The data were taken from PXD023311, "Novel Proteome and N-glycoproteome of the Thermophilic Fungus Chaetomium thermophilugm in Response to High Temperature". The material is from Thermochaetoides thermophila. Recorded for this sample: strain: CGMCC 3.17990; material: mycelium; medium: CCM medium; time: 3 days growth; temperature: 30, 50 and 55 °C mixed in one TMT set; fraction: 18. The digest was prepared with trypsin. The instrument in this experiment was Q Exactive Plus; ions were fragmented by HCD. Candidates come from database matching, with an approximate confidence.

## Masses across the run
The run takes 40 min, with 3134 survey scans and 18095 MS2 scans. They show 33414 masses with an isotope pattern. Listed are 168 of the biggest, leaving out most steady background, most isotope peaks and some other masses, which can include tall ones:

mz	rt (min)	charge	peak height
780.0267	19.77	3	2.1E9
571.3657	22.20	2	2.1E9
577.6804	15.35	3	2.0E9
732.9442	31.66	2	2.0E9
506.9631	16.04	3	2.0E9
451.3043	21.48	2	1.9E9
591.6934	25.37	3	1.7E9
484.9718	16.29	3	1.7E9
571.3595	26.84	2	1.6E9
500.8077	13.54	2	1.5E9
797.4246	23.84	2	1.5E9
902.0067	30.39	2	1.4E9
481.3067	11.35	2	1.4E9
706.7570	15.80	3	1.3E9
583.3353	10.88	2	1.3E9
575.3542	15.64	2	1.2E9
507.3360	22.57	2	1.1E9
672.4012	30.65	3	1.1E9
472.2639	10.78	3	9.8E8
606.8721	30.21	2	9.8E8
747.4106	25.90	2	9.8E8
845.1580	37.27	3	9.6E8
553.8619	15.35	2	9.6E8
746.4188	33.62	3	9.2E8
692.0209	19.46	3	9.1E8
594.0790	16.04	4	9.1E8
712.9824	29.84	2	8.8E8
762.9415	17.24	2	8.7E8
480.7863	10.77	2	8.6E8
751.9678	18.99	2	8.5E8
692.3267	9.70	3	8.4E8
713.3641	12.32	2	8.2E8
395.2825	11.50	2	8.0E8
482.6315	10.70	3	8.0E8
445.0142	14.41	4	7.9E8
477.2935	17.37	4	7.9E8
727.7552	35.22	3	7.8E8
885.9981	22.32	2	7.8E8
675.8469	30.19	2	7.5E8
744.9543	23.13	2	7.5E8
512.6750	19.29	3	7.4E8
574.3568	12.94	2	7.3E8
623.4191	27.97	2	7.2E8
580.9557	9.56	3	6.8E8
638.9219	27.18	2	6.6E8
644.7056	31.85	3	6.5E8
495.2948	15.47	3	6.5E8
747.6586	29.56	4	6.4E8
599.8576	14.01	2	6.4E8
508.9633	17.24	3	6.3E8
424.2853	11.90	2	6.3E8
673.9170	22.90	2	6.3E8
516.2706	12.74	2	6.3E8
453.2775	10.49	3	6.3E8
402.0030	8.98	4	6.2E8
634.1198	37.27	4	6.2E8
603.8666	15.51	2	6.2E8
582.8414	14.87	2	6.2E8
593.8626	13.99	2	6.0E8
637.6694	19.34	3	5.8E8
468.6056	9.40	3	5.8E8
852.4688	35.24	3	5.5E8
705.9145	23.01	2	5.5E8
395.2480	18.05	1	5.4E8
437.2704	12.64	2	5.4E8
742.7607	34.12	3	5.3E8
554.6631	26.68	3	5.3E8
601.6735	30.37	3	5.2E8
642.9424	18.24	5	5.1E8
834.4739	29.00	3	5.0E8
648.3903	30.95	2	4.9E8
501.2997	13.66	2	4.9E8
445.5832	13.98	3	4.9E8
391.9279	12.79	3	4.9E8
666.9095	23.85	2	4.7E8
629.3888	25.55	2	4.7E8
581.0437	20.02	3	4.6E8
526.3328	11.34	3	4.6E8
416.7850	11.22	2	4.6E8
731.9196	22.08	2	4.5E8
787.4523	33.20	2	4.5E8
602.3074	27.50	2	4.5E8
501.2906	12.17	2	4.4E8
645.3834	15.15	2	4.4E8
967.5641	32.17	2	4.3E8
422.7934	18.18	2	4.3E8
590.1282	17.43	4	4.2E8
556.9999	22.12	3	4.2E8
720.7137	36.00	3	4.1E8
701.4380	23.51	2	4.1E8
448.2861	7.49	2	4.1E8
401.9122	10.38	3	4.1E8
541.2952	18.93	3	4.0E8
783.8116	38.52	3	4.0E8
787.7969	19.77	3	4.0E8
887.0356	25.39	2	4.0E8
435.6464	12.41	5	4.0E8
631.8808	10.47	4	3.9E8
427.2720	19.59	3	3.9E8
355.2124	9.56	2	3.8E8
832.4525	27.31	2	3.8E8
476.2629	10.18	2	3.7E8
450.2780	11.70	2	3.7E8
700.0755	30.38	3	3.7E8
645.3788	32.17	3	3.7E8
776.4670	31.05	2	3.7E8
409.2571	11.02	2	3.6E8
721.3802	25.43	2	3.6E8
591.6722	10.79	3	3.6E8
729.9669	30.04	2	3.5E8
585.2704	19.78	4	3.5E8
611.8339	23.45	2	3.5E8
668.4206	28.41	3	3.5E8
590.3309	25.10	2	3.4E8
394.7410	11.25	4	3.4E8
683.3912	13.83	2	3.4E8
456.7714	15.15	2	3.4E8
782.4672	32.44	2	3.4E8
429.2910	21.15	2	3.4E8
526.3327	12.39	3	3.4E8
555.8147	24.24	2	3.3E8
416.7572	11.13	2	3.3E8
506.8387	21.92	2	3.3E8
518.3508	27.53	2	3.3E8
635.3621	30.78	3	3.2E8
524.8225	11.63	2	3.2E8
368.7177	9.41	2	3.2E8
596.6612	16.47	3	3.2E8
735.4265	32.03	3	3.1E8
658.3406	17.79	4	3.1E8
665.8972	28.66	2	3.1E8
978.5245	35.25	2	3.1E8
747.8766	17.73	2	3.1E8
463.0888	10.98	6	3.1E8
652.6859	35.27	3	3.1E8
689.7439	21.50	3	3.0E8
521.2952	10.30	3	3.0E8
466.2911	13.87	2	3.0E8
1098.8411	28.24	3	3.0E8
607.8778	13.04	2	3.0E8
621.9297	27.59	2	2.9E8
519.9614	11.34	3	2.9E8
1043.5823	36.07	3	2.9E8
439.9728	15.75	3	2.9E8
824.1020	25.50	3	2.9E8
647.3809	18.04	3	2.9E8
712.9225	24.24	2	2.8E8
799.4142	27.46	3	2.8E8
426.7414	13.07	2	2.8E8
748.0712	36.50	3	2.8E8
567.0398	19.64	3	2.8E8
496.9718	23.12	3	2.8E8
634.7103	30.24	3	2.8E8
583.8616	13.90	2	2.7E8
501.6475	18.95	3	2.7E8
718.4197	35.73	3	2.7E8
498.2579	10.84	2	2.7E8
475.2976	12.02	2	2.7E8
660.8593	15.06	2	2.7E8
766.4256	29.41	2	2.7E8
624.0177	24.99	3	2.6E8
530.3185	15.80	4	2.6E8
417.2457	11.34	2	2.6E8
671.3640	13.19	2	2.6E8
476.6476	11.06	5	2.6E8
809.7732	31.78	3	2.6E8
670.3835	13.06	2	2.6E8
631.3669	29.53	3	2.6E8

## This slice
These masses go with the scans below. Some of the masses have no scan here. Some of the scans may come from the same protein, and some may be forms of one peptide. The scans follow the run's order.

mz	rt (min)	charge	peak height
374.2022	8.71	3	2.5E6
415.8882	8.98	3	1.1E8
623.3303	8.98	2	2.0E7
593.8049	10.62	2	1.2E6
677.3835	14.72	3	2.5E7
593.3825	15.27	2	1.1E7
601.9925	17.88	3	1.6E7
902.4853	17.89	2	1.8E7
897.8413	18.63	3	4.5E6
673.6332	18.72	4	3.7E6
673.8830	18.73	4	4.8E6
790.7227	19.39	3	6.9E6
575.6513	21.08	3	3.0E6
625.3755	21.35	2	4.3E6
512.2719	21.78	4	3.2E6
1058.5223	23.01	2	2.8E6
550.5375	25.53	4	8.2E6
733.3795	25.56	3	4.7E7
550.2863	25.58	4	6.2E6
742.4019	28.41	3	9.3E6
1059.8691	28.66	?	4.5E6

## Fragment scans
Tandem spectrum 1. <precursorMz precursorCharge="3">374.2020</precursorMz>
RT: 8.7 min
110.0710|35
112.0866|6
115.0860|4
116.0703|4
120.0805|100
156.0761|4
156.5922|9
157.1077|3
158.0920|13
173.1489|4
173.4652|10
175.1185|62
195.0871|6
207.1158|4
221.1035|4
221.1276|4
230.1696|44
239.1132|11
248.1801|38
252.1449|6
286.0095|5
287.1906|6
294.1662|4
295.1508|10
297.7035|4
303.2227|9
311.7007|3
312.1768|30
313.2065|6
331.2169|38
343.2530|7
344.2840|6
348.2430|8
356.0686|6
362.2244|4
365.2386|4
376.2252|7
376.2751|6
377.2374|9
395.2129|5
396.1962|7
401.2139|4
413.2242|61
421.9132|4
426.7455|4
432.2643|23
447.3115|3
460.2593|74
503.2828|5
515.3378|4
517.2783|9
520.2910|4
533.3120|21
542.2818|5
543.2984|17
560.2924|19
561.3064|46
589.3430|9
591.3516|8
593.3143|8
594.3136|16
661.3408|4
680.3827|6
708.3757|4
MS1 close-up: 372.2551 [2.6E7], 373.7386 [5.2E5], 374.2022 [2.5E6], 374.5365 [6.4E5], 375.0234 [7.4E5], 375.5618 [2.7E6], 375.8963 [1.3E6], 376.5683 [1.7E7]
Ions assigned: 120.08 imm(F), 460.26 b2, 175.12 y1, 413.22 y3, 561.31 b3, 230.17 cleaved tag, 331.22 b1, 110.07 imm(H), 312.18 y2, 432.26 a2, 533.31 a3, 560.29 y4, 543.30 b3-H2O, 158.09 y1-NH3, 239.11 TH internal, 295.15 y2-NH3, 303.22 a1, 156.59 y2++, 396.20 y3-NH3, 112.09 imm(R-NH3), 680.38 a4, 395.21 y3-H2O, 542.28 y4-H2O, 207.12 y3++, 708.38 b4, 221.10 TH-H2O internal, 661.34 y5, 294.17 y2-H2O, 157.11 y1-H2O
Top hit: (tmt)-TETFTHR
Posterior probability: 0.99
Also possible: n/a

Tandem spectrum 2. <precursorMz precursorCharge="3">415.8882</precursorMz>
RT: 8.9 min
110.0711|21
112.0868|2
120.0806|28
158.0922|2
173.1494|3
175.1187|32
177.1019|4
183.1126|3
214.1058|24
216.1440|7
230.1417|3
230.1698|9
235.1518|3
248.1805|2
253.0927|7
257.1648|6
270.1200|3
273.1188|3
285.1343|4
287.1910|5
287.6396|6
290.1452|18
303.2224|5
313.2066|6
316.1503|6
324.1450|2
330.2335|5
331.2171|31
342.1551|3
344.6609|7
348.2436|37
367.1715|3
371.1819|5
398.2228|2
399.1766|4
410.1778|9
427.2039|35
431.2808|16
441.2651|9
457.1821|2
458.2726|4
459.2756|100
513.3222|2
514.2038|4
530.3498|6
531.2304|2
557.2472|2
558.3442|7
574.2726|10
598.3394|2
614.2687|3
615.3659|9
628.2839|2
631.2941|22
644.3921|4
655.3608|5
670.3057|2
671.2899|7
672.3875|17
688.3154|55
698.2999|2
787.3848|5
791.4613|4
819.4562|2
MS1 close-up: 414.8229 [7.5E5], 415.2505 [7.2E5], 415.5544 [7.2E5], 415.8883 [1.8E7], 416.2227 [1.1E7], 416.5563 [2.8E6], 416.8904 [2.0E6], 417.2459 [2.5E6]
Ions assigned: 459.28 b2, 688.32 y6, 427.20 y3, 175.12 y1, 331.22 b1, 120.08 imm(F), 214.11 y3++, 631.29 y5, 110.07 imm(H), 290.15 y2, 672.39 b5, 431.28 a2, 574.27 y4, 441.27 b2-H2O, 615.37 b4, 410.18 y3-NH3, 230.17 cleaved tag, 344.66 y6++, 253.09 HD internal, 671.29 y6-NH3, 558.34 b3, 287.64 y4++, 530.35 a3, 316.15 y5++, 303.22 a1, 787.38 y7, 655.36 b5-NH3, 399.18 GGFH internal, 791.46 a6, 644.39 a5, 285.13 FH internal, 273.12 y2-NH3, 342.16 GFH internal, 614.27 y5-NH3, 598.34 b4-NH3, 158.09 y1-NH3, 819.46 b6, 112.09 imm(R-NH3), 670.31 y6-H2O, 557.25 y4-NH3, 457.18 GFHD internal
Top hit: (tmt)-TQVGGFHDR
Posterior probability: 0.99
Also possible: n/a

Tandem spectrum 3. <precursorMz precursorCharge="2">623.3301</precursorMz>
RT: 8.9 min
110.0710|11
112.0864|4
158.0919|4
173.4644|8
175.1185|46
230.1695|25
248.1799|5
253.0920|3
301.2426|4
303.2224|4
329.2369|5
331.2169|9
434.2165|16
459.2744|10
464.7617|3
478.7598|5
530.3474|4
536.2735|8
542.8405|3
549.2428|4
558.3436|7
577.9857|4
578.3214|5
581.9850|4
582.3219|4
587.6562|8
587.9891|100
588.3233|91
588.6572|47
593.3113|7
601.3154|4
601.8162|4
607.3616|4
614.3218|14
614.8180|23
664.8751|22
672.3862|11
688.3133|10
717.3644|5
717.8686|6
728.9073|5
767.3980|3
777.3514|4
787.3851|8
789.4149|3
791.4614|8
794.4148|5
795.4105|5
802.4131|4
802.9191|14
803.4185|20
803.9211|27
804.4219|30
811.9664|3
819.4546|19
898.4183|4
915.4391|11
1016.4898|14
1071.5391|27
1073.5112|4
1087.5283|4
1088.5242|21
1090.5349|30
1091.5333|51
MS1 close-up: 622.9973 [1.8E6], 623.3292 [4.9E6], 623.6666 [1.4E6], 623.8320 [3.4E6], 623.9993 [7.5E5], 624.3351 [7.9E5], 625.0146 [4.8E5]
Same neutral mass as scan 2, at another charge and at about the same time. The peaks in common include that scan's b1, b2, b3, b5, b6, y1, y6 and y7.
Ions assigned: 175.12 y1, 1071.54 b8, 230.17 cleaved tag, 614.82 precursor-NH3++, 819.45 b6, 614.32 precursor-H2O++, 672.39 b5, 110.07 imm(H), 915.44 y8, 688.31 y6, 459.27 b2, 331.22 b1, 791.46 a6, 787.39 y7, 536.27 b8++, 558.34 b3, 478.76 b7++, 898.42 y8-NH3, 158.09 y1-NH3, 530.35 a3, 303.22 a1, 112.09 imm(R-NH3)
Top hit: (tmt)-TQVGGFHDR
Posterior probability: 0.99
Also possible: n/a

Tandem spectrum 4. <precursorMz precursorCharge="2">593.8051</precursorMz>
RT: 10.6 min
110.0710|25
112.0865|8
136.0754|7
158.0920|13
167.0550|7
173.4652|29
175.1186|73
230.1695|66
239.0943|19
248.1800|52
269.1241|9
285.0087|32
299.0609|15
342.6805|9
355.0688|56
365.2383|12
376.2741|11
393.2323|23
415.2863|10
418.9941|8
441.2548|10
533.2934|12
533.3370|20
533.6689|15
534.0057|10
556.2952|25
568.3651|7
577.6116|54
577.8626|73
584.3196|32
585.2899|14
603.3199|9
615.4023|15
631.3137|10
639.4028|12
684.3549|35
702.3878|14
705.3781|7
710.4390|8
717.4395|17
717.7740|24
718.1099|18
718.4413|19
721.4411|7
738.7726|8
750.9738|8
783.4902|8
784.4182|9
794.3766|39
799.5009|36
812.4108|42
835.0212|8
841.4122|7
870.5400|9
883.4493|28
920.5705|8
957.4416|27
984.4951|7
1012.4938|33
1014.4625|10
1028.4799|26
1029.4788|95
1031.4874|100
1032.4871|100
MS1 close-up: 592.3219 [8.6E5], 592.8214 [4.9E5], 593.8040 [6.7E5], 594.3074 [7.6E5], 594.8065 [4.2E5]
Ions assigned: 175.12 y1, 230.17 cleaved tag, 812.41 b4, 794.38 y6, 684.35 b3, 1012.49 b6, 883.45 b5, 556.30 b2, 393.23 b1, 585.29 precursor-NH3++, 158.09 y1-NH3, 365.24 a1, 631.31 y5, 784.42 a4, 112.09 imm(R-NH3), 984.50 a6, 136.08 imm(Y)
Top hit: (tmt)-YYQQAER
Posterior probability: 0.99
Also possible: n/a

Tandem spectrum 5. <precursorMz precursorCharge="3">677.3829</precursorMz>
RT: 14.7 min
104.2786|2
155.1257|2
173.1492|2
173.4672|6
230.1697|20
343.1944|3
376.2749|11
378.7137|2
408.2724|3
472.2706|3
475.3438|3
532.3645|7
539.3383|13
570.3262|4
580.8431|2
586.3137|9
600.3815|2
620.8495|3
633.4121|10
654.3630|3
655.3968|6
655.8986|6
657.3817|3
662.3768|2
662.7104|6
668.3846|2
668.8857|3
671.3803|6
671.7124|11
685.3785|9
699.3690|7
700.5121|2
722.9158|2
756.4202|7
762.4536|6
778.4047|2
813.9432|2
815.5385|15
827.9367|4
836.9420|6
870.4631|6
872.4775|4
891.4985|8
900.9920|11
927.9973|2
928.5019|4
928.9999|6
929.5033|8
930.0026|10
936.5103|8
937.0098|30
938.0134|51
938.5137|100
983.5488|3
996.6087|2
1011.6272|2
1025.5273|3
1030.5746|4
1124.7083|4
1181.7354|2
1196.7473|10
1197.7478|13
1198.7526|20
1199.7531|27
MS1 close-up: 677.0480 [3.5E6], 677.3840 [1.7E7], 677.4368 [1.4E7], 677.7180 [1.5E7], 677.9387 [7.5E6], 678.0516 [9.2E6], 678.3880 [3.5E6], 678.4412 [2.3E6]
Ions assigned: 230.17 cleaved tag, 376.27 y1, 671.71 precursor-NH3+++, 633.41 y4, 586.31 b4, 685.38 b5, 891.50 y6, 532.36 y3, 699.37 b11++, 756.42 b6, 870.46 b7, 671.38 precursor-H2O+++, 762.45 y5, 570.33 b9++, 827.94 b14++, 872.48 y14++, 1030.57 y7-NH3, 472.27 b3, 475.34 y2, 983.55 b8, 580.84 y8++, 778.40 b13++, 722.92 y11++
Top hit: (tmt)-GGQNVANLREETGVK(tmt)
Posterior probability: 0.99
Also possible: n/a

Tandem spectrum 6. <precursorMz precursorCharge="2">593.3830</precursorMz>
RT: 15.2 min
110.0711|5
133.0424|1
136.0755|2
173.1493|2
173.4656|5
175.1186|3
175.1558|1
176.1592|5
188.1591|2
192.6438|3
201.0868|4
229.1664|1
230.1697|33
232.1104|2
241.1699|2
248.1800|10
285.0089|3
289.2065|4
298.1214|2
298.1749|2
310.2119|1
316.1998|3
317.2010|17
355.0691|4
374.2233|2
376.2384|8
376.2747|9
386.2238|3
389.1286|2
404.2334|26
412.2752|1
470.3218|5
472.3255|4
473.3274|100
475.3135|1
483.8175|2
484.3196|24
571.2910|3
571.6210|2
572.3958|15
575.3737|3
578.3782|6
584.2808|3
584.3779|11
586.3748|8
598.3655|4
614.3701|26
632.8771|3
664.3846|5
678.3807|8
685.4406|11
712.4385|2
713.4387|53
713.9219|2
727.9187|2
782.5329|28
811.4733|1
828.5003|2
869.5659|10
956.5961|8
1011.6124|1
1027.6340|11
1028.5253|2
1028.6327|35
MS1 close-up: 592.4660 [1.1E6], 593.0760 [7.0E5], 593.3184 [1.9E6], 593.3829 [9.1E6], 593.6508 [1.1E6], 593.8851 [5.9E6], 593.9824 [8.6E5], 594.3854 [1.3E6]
Ions assigned: 473.33 y2, 713.44 b5, 230.17 cleaved tag, 782.53 y5, 404.23 b2, 614.37 b4, 317.20 b1, 572.40 y3, 685.44 a5, 584.38 precursor-H2O++, 869.57 y6, 376.27 y1, 376.24 a2, 586.37 a4, 289.21 a1, 386.22 b2-H2O, 298.17 SPI internal, 310.21 PIV internal
Top hit: (tmt)-SSPIVPK(tmt)
Posterior probability: 0.95
Also possible: n/a

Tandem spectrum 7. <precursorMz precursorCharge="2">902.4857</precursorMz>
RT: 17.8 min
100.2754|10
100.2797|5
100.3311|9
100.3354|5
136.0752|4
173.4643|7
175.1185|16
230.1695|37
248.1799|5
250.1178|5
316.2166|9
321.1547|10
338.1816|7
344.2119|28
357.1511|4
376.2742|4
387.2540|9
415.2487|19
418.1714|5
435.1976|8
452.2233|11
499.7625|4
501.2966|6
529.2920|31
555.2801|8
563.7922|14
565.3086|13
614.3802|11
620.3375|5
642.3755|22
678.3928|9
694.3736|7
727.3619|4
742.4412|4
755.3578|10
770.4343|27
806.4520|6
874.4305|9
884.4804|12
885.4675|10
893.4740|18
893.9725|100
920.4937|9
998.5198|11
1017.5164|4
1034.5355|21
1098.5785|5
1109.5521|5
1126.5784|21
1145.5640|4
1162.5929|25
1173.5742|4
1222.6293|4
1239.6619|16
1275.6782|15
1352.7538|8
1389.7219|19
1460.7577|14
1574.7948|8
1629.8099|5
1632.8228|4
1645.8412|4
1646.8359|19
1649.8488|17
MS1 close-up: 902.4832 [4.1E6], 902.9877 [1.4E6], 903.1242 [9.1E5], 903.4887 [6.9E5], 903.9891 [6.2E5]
Ions assigned: 893.97 precursor-NH3++, 230.17 cleaved tag, 529.29 b3, 344.21 b1, 770.43 b5, 1162.59 y9, 642.38 b4, 1126.58 b8, 1034.54 y8, 1389.72 y11, 415.25 b2, 893.47 precursor-H2O++, 1239.66 b9, 175.12 y1, 1275.68 y10, 1460.76 y12, 565.31 y4, 884.48 b6, 452.22 y3, 998.52 b7, 614.38 a4, 321.15 y2-NH3, 678.39 y5, 387.25 a2, 920.49 y7, 316.22 a1, 1352.75 b10, 435.20 y3-NH3, 338.18 y2, 501.30 a3, 806.45 y6, 1109.55 b8-NH3, 1098.58 a8, 136.08 imm(Y), 1222.63 b9-NH3, 1145.56 y9-NH3, 357.15 QNN internal, 742.44 a5, 1017.52 y8-NH3
Top hit: (tmt)-NANLQNNQIINYR
Posterior probability: 0.99
Also possible: n/a

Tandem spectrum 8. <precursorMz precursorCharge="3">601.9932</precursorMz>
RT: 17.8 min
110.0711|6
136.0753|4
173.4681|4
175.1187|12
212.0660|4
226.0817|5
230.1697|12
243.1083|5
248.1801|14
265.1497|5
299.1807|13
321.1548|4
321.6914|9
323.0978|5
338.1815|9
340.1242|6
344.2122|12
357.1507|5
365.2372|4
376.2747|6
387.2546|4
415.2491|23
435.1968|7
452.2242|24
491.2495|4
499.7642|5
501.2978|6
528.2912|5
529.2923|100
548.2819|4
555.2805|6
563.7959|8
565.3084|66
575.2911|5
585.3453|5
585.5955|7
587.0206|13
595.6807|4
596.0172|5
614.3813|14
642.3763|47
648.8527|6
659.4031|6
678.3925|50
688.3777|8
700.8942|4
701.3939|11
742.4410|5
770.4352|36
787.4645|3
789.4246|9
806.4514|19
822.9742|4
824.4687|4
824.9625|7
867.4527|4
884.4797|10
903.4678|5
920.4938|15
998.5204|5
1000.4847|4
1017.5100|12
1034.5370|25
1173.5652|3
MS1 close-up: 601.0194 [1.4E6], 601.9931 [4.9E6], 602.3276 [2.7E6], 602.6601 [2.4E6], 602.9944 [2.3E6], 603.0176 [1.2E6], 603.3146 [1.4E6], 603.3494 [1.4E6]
Same neutral mass as scan 7, in a different charge state and at about the same time. The peaks in common include that scan's y1, y2, y3, y4, y5, y6, y7 and y8.
Ions assigned: 529.29 b3, 565.31 y4, 678.39 y5, 642.38 b4, 770.44 b5, 1034.54 y8, 452.22 y3, 415.25 b2, 806.45 y6, 920.49 y7, 614.38 a4, 230.17 cleaved tag, 175.12 y1, 344.21 b1, 1017.51 y8-NH3, 884.48 b6, 338.18 y2, 789.42 y6-NH3, 435.20 y3-NH3, 501.30 a3, 903.47 y7-NH3, 357.15 QNN internal, 998.52 b7, 243.11 QN internal, 742.44 a5, 321.15 y2-NH3, 387.25 a2, 136.08 imm(Y), 867.45 b6-NH3, 548.28 y4-NH3
Top hit: (tmt)-NANLQNNQIINYR
Posterior probability: 0.99
Also possible: n/a

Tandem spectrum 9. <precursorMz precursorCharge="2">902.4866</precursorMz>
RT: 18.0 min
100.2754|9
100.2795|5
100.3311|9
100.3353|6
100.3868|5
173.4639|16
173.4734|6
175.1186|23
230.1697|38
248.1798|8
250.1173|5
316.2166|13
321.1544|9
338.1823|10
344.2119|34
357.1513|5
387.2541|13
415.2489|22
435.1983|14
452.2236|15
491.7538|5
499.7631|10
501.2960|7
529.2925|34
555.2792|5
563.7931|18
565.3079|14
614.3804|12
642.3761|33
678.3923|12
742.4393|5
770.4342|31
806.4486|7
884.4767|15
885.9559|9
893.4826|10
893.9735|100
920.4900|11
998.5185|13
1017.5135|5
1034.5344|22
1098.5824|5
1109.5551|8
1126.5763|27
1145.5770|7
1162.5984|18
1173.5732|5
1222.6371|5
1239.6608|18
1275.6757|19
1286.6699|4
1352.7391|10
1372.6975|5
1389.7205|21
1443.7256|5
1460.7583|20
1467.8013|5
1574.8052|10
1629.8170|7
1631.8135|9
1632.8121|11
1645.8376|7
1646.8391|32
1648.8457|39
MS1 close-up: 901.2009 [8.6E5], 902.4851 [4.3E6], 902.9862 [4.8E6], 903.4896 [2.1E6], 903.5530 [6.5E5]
The same neutral mass as scan 8, at another charge and at about the same time. The peaks in common include scan 8's y1, y2, y3, y4, y5, y6, y7 and y8.
Ions assigned: 893.97 precursor-NH3++, 230.17 cleaved tag, 344.21 b1, 529.29 b3, 642.38 b4, 770.43 b5, 1126.58 b8, 175.12 y1, 415.25 b2, 1034.53 y8, 1389.72 y11, 1460.76 y12, 1275.68 y10, 1162.60 y9, 1239.66 b9, 452.22 y3, 884.48 b6, 565.31 y4, 435.20 y3-NH3, 387.25 a2, 998.52 b7, 316.22 a1, 678.39 y5, 614.38 a4, 920.49 y7, 893.48 precursor-H2O++, 338.18 y2, 1352.74 b10, 321.15 y2-NH3, 1109.56 b8-NH3, 1145.58 y9-NH3, 806.45 y6, 501.30 a3, 742.44 a5, 1098.58 a8, 1222.64 b9-NH3, 1443.73 y12-NH3, 1017.51 y8-NH3, 1372.70 y11-NH3, 357.15 QNN internal
Top hit: (tmt)-NANLQNNQIINYR
Posterior probability: 0.99
Also possible: n/a

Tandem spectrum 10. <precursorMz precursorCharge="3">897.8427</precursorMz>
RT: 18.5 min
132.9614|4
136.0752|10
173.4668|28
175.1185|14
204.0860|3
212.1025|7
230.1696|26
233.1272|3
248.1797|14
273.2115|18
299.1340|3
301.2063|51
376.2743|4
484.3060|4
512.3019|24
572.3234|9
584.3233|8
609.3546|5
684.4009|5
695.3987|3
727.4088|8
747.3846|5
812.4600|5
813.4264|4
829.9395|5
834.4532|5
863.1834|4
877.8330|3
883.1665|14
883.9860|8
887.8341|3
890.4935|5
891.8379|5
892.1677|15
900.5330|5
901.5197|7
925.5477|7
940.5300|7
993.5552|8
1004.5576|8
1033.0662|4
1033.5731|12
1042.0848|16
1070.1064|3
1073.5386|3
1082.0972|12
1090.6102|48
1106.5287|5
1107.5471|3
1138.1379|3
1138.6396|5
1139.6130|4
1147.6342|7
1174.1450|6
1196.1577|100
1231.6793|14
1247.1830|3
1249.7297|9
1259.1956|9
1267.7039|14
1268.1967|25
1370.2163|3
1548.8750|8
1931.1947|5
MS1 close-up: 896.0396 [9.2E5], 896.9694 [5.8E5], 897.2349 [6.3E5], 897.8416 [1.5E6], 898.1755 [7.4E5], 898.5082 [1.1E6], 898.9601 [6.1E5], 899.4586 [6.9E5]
Ions assigned: 1196.16 y22++, 301.21 b1, 1090.61 y20++, 230.17 cleaved tag, 512.30 b3, 273.21 a1, 1042.08 y19++, 892.17 precursor-NH3+++, 175.12 y1, 1082.10 y20-NH3++, 1033.57 y19-NH3++, 1249.73 y11, 572.32 b9++, 1259.20 b22++, 727.41 y20+++, 1004.56 b17++, 1548.88 y14, 993.56 y18++, 883.99 b15++, 901.52 y16++, 940.53 b16++, 212.10 PN internal, 1147.63 y21++, 925.55 y8, 890.49 b7, 1138.64 y21-H2O++, 812.46 y7, 609.35 b4, 684.40 y6, 891.84 precursor-H2O+++, 834.45 b14++, 1033.07 b18++, 484.31 a3, 1138.14 b20++
Top hit: (tmt)-APNPPPSPRPTTPQVIQGPIIER
Posterior probability: 0.99
Also possible: n/a

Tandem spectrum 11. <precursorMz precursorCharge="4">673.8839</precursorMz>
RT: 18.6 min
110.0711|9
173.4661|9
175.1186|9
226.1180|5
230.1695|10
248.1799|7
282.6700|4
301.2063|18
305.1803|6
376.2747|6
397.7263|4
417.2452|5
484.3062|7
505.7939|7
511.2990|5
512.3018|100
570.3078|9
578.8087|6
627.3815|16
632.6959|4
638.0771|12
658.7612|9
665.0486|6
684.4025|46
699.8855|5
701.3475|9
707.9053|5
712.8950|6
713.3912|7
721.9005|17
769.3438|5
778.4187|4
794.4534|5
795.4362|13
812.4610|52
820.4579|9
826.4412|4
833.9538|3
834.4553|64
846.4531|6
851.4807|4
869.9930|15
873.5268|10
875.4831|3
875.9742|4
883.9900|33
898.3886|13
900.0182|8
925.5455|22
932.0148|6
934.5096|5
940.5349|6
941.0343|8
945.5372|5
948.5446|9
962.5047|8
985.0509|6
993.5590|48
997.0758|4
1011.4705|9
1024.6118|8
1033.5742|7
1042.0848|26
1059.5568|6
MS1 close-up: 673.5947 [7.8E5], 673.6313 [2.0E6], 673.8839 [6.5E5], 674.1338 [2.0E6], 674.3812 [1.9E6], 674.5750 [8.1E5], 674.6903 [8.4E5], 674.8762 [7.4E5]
Ions assigned: 512.30 b3, 834.46 b14++, 812.46 y7, 993.56 y18++, 684.40 y6, 883.99 b15++, 1042.08 y19++, 925.55 y8, 301.21 b1, 721.90 b12++, 627.38 y5, 795.44 y7-NH3, 230.17 cleaved tag, 175.12 y1, 1024.61 y9, 941.03 b16++ isotope, 713.39 b12-NH3++, 484.31 a3, 1033.57 y19-NH3++, 940.53 b16++, 712.90 b12-H2O++, 985.05 y18-NH3++, 932.01 b16-NH3++, 226.12 PQ internal, 794.45 y7-H2O, 417.25 y3, 397.73 y7-H2O++, 875.48 b15-NH3++
Top hit: (tmt)-APNPPPSPRPTTPQVIQGPIIER picked at isotope +1
Posterior probability: 0.99
Also possible: n/a

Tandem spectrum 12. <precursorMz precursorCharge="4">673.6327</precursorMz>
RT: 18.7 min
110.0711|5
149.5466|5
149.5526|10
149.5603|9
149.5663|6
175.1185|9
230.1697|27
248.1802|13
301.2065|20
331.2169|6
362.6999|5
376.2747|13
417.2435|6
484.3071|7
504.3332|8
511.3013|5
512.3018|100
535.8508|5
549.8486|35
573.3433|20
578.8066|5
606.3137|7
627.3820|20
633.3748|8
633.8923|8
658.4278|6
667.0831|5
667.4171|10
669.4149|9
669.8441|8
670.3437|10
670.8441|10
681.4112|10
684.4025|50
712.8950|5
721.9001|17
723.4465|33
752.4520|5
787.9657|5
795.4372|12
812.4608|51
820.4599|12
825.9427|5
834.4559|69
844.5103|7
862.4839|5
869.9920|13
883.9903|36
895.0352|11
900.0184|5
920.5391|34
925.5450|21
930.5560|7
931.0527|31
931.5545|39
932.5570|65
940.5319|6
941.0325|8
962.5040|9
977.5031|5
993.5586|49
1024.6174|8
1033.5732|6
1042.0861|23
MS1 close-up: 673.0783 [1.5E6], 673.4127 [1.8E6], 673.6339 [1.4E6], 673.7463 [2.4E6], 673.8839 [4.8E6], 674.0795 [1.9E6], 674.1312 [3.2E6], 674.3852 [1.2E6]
Same neutral mass as scan 10, in a different charge state and at about the same time. The peaks in common include scan 10's b15++, b16++, y1, y6, y7, y8, y18++ and y19++.
Ions assigned: 512.30 b3, 834.46 b14++, 812.46 y7, 684.40 y6, 993.56 y18++, 883.99 b15++, 230.17 cleaved tag, 1042.09 y19++, 925.55 y8, 627.38 y5, 301.21 b1, 721.90 b12++, 795.44 y7-NH3, 175.12 y1, 941.03 b16++ isotope, 1024.62 y9, 484.31 a3, 1033.57 y19-NH3++, 940.53 b16++, 417.24 y3, 825.94 b14-NH3++, 712.90 b12-H2O++
Top hit: (tmt)-APNPPPSPRPTTPQVIQGPIIER
Posterior probability: 0.99
Also possible: n/a
Probably co-isolated: (tmt)-TLEPAK(tmt)PAASAFK(tmt) (3+, m/z 673.41): 376.27 y1, 573.34 b3, 681.41 y4, 752.45 y5, 920.54 y7

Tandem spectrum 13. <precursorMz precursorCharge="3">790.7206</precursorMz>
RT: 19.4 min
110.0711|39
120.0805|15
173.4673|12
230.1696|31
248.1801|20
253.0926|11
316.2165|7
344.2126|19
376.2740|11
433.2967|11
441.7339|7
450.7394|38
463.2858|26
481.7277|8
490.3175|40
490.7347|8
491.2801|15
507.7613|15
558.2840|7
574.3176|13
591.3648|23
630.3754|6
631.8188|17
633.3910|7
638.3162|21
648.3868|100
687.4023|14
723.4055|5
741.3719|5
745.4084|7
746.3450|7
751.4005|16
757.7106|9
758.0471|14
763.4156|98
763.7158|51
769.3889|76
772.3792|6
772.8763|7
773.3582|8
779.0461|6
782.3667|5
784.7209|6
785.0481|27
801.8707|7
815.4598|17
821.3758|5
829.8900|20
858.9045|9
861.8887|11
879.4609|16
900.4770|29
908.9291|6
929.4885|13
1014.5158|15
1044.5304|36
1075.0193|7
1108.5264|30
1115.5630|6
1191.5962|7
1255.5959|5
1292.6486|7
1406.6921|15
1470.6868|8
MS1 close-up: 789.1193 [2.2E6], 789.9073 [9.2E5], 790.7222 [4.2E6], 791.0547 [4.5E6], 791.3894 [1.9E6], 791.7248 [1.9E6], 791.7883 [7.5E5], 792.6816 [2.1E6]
Ions assigned: 648.39 y5, 763.42 y6, 769.39 precursor-CH4SO+++, 490.32 y3, 110.07 imm(H), 450.74 y7++, 1044.53 b8-CH4SO, 230.17 cleaved tag, 1108.53 b8, 900.48 y7, 785.05 precursor-NH3+++, 463.29 a2, 591.36 y4, 638.32 b3, 344.21 b1, 631.82 y10++, 815.46 b5-CH4SO, 879.46 b5, 751.40 b4, 1014.52 y8, 120.08 imm(F), 507.76 y8++, 491.28 b2, 1406.69 b11-CH4SO, 687.40 b4-CH4SO, 574.32 b3-CH4SO, 433.30 y2, 253.09 HD internal, 376.27 y1, 861.89 b13++, 1470.69 b11, 558.28 y9++, 1191.60 b9-CH4SO, 745.41 y6-H2O, 441.73 y7-H2O++, 1292.65 b10-CH4SO, 316.22 a1, 801.87 y14-NH3++, 784.72 precursor-H2O+++, 1115.56 y9, 630.38 y5-H2O, 723.41 a4, 1255.60 b9
Top hit: (tmt)-NFM(ox)IQGGDFTNHDGTGGK(tmt)
Posterior probability: 0.99
Also possible: n/a

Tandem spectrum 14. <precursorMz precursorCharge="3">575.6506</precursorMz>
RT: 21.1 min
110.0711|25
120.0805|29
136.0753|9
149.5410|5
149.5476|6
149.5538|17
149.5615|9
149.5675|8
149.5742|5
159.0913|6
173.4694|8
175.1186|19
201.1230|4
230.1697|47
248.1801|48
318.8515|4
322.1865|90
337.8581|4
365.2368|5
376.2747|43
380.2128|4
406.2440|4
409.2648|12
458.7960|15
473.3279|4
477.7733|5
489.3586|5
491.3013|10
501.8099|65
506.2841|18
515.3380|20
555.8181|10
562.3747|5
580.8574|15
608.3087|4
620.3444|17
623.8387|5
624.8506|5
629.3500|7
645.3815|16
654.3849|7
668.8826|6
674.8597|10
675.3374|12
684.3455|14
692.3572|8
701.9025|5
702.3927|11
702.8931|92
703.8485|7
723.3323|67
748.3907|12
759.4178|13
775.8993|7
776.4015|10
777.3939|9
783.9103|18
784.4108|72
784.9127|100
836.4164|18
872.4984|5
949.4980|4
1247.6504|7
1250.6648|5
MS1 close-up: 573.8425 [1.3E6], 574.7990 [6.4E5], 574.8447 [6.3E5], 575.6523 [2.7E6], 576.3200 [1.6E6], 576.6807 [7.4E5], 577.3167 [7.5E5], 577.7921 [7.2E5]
Ions assigned: 723.33 b4, 501.81 y6++, 230.17 cleaved tag, 376.27 y1, 120.08 imm(F), 836.42 b5, 620.34 y3, 759.42 y4-NH3, 675.34 b9++, 674.86 y9++, 491.30 y2, 872.50 y5-NH3, 608.31 b3, 949.50 b6, 380.21 y4-NH3++
Top hit: (tmt)-FC(cam)ADIIREDK(tmt)
Posterior probability: 0.99
Also possible: n/a

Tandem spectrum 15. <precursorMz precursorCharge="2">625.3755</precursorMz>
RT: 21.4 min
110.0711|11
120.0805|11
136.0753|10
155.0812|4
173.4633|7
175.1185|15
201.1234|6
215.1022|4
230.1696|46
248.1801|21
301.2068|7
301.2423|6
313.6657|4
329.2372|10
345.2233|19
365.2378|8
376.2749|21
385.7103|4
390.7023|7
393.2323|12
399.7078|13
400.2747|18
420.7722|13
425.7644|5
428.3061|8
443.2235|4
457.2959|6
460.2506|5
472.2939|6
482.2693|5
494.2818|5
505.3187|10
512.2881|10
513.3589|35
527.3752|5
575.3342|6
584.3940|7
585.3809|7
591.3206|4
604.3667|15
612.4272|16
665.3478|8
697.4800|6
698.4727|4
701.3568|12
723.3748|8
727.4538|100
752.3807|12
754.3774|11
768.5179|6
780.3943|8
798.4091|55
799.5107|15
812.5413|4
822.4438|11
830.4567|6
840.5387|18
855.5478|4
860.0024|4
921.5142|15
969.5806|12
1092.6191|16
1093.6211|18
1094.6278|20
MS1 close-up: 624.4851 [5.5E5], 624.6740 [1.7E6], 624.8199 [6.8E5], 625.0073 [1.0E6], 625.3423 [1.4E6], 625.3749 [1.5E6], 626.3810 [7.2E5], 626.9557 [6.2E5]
Ions assigned: 230.17 cleaved tag, 921.51 y9, 175.12 y1, 822.44 y8, 136.08 imm(Y), 329.24 b1, 428.31 b2, 723.37 y7, 584.39 b4, 301.24 a1, 697.48 b5, 768.52 b6, 527.38 b3, 855.55 b7
Top hit: (tmt)-VVVGIASYGR
Posterior probability: 0.90
Also possible: n/a

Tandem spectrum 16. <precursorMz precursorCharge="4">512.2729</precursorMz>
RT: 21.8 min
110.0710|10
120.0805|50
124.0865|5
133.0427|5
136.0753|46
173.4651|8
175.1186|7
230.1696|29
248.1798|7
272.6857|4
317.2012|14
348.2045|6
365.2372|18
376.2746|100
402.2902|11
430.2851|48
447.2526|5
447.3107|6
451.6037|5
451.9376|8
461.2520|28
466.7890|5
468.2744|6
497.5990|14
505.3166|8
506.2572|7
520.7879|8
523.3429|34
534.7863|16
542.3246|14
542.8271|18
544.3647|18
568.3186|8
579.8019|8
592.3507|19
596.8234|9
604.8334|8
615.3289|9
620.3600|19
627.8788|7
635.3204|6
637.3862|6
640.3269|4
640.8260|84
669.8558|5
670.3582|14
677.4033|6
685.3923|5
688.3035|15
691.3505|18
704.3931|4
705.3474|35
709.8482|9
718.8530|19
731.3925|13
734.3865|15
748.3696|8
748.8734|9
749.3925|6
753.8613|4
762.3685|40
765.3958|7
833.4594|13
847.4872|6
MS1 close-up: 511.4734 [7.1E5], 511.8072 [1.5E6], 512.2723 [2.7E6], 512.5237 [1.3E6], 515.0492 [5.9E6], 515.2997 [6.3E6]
Ions assigned: 376.27 y1, 640.83 b9++, 120.08 imm(F), 430.29 b2, 136.08 imm(Y), 762.37 b11++, 705.35 b10++, 523.34 y2, 230.17 cleaved tag, 461.25 b6++, 620.36 y3-NH3, 718.85 y10-NH3++, 534.79 b7++, 317.20 b1, 402.29 a2, 765.40 b5, 637.39 y3, 753.86 b11-NH3++
Top hit: (tmt)-SIYGDRFPDENFK(tmt)
Posterior probability: 0.99
Also possible: n/a

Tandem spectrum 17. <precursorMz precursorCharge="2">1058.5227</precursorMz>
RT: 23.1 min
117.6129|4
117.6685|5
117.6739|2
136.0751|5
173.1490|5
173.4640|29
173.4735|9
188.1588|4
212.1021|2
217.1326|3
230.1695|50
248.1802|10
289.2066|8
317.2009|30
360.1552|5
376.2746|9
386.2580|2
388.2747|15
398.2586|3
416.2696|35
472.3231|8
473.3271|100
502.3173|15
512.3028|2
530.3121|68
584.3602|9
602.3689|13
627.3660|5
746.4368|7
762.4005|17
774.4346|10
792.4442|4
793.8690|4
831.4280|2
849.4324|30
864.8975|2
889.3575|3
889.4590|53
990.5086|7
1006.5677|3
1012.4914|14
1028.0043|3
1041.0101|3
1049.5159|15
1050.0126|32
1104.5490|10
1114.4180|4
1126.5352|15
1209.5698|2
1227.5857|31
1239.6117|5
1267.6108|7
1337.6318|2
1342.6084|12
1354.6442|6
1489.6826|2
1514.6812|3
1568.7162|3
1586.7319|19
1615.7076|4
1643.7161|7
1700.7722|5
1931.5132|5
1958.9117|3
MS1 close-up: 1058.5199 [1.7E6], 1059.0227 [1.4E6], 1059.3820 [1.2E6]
Ions assigned: 473.33 y2, 530.31 b3, 889.46 b6, 230.17 cleaved tag, 416.27 b2, 1050.01 precursor-NH3++, 1227.59 y8, 849.43 y5, 317.20 b1, 1586.73 y11, 762.40 y4, 1049.52 precursor-H2O++, 388.27 a2, 502.32 a3, 1126.54 y7, 1012.49 y6, 602.37 y3, 1342.61 y9, 774.43 b5, 1104.55 b8, 376.27 y1, 584.36 y3-H2O, 289.21 a1, 1267.61 b9, 990.51 b7, 1643.72 b12, 746.44 a5, 1354.64 b10, 136.08 imm(Y), 1239.61 a9, 627.37 b4, 360.16 PFD internal, 1700.77 y12, 793.87 y11++, 1514.68 b11, 398.26 b2-H2O, 1568.72 y11-H2O, 512.30 b3-H2O, 212.10 NP internal, 831.43 y5-H2O, 1209.57 y8-H2O, 1489.68 y10
Top hit: (tmt)-SVNPFDTNYSC(cam)EPK(tmt)
Posterior probability: 0.99
Also possible: n/a

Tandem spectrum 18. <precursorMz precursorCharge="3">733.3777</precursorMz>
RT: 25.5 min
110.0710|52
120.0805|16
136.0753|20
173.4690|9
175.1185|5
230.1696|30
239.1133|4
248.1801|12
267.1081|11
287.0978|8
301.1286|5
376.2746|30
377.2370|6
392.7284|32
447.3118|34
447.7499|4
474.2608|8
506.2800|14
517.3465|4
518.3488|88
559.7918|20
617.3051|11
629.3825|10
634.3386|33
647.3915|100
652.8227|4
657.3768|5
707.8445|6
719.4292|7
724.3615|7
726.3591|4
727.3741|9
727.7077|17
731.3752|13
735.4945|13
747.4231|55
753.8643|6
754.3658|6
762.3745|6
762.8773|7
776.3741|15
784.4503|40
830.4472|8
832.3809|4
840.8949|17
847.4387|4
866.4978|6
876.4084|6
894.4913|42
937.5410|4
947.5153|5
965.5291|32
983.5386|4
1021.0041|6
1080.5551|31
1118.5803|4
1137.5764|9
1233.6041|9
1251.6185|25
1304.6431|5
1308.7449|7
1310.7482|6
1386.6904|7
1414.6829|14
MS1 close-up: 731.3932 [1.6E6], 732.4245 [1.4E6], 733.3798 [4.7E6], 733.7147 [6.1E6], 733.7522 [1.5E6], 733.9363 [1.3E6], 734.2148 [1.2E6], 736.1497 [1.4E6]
Ions assigned: 647.39 y4, 518.35 y3, 747.42 b4, 110.07 imm(H), 894.49 b5, 784.45 y5, 447.31 y2, 634.34 b3, 965.53 b6, 392.73 y5++, 1080.56 b7, 376.27 y1, 230.17 cleaved tag, 1251.62 b9, 136.08 imm(Y), 559.79 y8++, 727.71 precursor-NH3+++, 840.89 b12++, 120.08 imm(F), 776.37 b11++, 1414.68 b10, 506.28 b2, 617.31 y9++, 267.11 HE internal, 629.38 y4-H2O, 1137.58 b8, 1233.60 y9, 727.37 precursor-H2O+++, 474.26 y6++, 287.10 N(deam)GN internal, 1386.69 a10, 719.43 a4, 377.24 b1, 876.41 b13++, 866.50 a5, 301.13 YH internal, 947.52 y6, 1304.64 y10, 726.36 y11++, 239.11 HE-CO internal, 1118.58 y8, 652.82 y10++, 832.38 b12-NH3++
Top hit: (tmt)-FEQLFAN(deam)GNYHEAAK(tmt)
Posterior probability: 0.99
Also possible: n/a

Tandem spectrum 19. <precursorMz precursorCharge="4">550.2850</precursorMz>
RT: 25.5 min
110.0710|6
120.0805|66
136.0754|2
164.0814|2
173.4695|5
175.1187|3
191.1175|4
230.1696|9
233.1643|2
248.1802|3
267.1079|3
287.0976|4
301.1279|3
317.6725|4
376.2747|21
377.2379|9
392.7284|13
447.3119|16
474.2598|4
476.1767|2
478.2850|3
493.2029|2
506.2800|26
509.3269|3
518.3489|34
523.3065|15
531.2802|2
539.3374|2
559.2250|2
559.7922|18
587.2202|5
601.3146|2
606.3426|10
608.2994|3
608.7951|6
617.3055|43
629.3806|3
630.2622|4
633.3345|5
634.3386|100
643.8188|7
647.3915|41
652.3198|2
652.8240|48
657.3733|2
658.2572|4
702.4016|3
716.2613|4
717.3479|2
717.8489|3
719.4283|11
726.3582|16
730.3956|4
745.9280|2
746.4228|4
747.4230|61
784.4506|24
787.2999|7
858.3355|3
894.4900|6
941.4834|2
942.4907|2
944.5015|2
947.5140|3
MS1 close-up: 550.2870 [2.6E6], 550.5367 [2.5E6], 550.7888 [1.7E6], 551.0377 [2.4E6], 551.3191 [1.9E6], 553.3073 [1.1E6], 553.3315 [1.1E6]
Same neutral mass as scan 18, at another charge and at about the same time. Shared peaks include that scan's y5, y5++, y6, y6++, y8++, y9++, y10++ and y11++.
Ions assigned: 634.34 b3, 120.08 imm(F), 747.42 b4, 652.82 y10++, 617.31 y9++, 647.39 y4, 518.35 y3, 506.28 b2, 784.45 y5, 376.27 y1, 559.79 y8++, 726.36 y11++, 447.31 y2, 392.73 y5++, 719.43 a4, 606.34 a3, 230.17 cleaved tag, 377.24 b1, 643.82 y10-H2O++, 608.80 y9-NH3++, 110.07 imm(H), 894.49 b5, 474.26 y6++, 730.40 b4-NH3, 287.10 N(deam)GN internal, 717.85 y11-NH3++, 608.30 y9-H2O++, 629.38 y4-H2O, 267.11 HE internal, 947.51 y6, 301.13 YH internal, 478.29 a2, 531.28 y7++, 136.08 imm(Y), 717.35 y11-H2O++
Top hit: (tmt)-FEQLFAN(deam)GNYHEAAK(tmt)
Posterior probability: 0.99
Also possible: n/a

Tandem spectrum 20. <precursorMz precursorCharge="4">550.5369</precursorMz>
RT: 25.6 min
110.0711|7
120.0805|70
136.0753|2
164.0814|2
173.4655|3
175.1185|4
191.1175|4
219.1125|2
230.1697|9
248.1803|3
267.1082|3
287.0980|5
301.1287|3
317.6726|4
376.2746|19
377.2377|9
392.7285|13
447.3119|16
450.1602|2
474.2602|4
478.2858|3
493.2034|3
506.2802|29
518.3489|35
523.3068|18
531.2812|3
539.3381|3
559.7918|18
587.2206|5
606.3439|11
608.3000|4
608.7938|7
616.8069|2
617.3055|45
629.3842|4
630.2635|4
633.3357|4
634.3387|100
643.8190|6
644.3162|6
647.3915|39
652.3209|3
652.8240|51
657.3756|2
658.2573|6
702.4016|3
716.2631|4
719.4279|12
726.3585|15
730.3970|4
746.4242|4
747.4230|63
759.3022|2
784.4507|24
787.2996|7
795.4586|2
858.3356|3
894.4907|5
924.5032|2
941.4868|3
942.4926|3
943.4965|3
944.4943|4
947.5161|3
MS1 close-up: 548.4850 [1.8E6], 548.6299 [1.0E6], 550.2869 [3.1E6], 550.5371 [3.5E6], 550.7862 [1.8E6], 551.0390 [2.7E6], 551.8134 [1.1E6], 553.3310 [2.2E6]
Ions assigned: 634.34 b3, 120.08 imm(F), 747.42 b4, 652.82 y10++, 617.31 y9++, 647.39 y4, 518.35 y3, 506.28 b2, 784.45 y5, 376.27 y1, 559.79 y8++, 447.31 y2, 726.36 y11++, 392.73 y5++, 719.43 a4, 606.34 a3, 230.17 cleaved tag, 377.24 b1, 608.79 y9-NH3++, 110.07 imm(H), 644.32 y10-NH3++, 643.82 y10-H2O++, 894.49 b5, 287.10 N(deam)GN internal, 474.26 y6++, 191.12 FA-CO internal, 608.30 y9-H2O++, 629.38 y4-H2O, 730.40 b4-NH3, 947.52 y6, 478.29 a2, 531.28 y7++, 267.11 HE internal, 301.13 YH internal, 450.16 N(deam)GNY internal, 136.08 imm(Y), 219.11 FA internal
Top hit: (tmt)-FEQLFAN(deam)GNYHEAAK(tmt) picked at isotope +1
Posterior probability: 0.90
Also possible: n/a

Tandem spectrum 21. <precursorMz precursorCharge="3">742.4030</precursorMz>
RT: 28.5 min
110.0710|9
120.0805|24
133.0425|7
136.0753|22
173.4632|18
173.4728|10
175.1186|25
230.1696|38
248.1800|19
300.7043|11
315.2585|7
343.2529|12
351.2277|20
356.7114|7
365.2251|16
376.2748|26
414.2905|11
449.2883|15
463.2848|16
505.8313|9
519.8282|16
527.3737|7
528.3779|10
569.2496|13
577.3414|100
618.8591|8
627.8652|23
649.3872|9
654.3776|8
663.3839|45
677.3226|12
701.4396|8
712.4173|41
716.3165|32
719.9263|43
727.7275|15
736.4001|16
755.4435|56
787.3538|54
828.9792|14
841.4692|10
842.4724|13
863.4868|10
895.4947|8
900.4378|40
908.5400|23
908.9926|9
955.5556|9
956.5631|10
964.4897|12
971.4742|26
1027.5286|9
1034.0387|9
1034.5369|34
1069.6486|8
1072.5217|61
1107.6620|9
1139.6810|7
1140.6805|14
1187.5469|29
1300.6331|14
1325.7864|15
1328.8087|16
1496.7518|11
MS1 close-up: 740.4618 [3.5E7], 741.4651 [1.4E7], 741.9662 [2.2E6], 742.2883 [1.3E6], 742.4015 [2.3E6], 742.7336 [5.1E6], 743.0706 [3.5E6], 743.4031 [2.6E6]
Ions assigned: 577.34 b8++, 1072.52 y9, 755.44 b12++, 787.35 y6, 663.38 b10++, 719.93 b11++, 712.42 b4-NH3, 900.44 y7, 230.17 cleaved tag, 716.32 y5, 1187.55 y10, 971.47 y8, 175.12 y1, 120.08 imm(F), 627.87 b9++, 908.54 b6-NH3, 136.08 imm(Y), 519.83 b7++, 365.23 b4++, 736.40 precursor-H2O+++, 463.28 b6++, 1300.63 y11, 828.98 b13++, 569.25 y4, 300.70 b3++, 1496.75 y13, 908.99 b14++, 618.86 b9-H2O++, 654.38 b10-H2O++, 133.04 imm(C(cam)), 356.71 b4-NH3++
Top hit: (tmt)-TLREPVIDTALAFC(cam)YAR
Posterior probability: 0.98
Also possible: n/a

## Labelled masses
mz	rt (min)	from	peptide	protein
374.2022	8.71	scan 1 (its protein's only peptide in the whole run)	(tmt)-TETFTHR	Zinc-finger domain-containing protein (G0S1V1) (rests on one peptide)
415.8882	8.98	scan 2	(tmt)-TQVGGFHDR	K Homology domain-containing protein (G0S5Z9)
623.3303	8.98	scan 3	(tmt)-TQVGGFHDR	K Homology domain-containing protein (G0S5Z9)
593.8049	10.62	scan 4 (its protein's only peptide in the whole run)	(tmt)-YYQQAER	NADH-ubiquinone oxidoreductase-like protein (G0S0S8) (rests on one peptide)
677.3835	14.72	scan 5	(tmt)-GGQNVANLREETGVK(tmt)	K Homology domain-containing protein (G0S5Z9)
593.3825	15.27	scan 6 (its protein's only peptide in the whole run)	(tmt)-SSPIVPK(tmt)	Voltage-gated chloride channel-like protein (G0SHL8) (rests on one peptide)
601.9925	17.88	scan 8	(tmt)-NANLQNNQIINYR	Clathrin heavy chain (G0SHQ1)
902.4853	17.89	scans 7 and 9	(tmt)-NANLQNNQIINYR	Clathrin heavy chain (G0SHQ1)
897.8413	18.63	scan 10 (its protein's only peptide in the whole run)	(tmt)-APNPPPSPRPTTPQVIQGPIIER	DUF8035 domain-containing protein (G0S1R6) (rests on one peptide)
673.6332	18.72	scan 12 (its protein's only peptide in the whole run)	(tmt)-APNPPPSPRPTTPQVIQGPIIER	DUF8035 domain-containing protein (G0S1R6) (rests on one peptide)
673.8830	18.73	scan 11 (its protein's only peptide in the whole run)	(tmt)-APNPPPSPRPTTPQVIQGPIIER picked at isotope +1	DUF8035 domain-containing protein (G0S1R6) (rests on one peptide)
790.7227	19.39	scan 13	(tmt)-NFM(ox)IQGGDFTNHDGTGGK(tmt)	Peptidyl-prolyl cis-trans isomerase (G0S7F1)
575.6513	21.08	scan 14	(tmt)-FC(cam)ADIIREDK(tmt)	adenosine deaminase (G0SA49)
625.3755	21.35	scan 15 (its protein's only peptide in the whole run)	(tmt)-VVVGIASYGR	chitinase (G0S7Z7) (rests on one peptide)
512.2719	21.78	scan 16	(tmt)-SIYGDRFPDENFK(tmt)	Peptidyl-prolyl cis-trans isomerase (G0S7F1)
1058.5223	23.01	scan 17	(tmt)-SVNPFDTNYSC(cam)EPK(tmt)	adenosine deaminase (G0SA49)
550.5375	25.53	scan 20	(tmt)-FEQLFAN(deam)GNYHEAAK(tmt) picked at isotope +1	Clathrin heavy chain (G0SHQ1)
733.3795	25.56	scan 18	(tmt)-FEQLFAN(deam)GNYHEAAK(tmt)	Clathrin heavy chain (G0SHQ1)
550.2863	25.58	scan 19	(tmt)-FEQLFAN(deam)GNYHEAAK(tmt)	Clathrin heavy chain (G0SHQ1)
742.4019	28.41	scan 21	(tmt)-TLREPVIDTALAFC(cam)YAR	Clathrin heavy chain (G0SHQ1)
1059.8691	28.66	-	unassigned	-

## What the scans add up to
- Scans 2, 3 and 5: 2 peptides of K Homology domain-containing protein (CTHT_0025510, G0S5Z9, Chaetomium thermophilum). These scans cover residues 69-83 and 224-232 of its 373 residues.
- Scans 7, 8, 9, 18, 19, 20 and 21: 3 peptides of Clathrin heavy chain (CTHT_0072960, G0SHQ1, Chaetomium thermophilum). These scans cover residues 150-162, 371-385 and 1171-1187 of its 1682 residues.
- Scans 13 and 16: 2 peptides of Peptidyl-prolyl cis-trans isomerase (CTHT_0027920, G0S7F1, Chaetomium thermophilum). These scans cover residues 90-120 of its 207 residues.
- Scans 14 and 17: 2 peptides of adenosine deaminase (CTHT_0041000, G0SA49, Chaetomium thermophilum). These scans cover residues 230-243 and 601-610 of its 619 residues.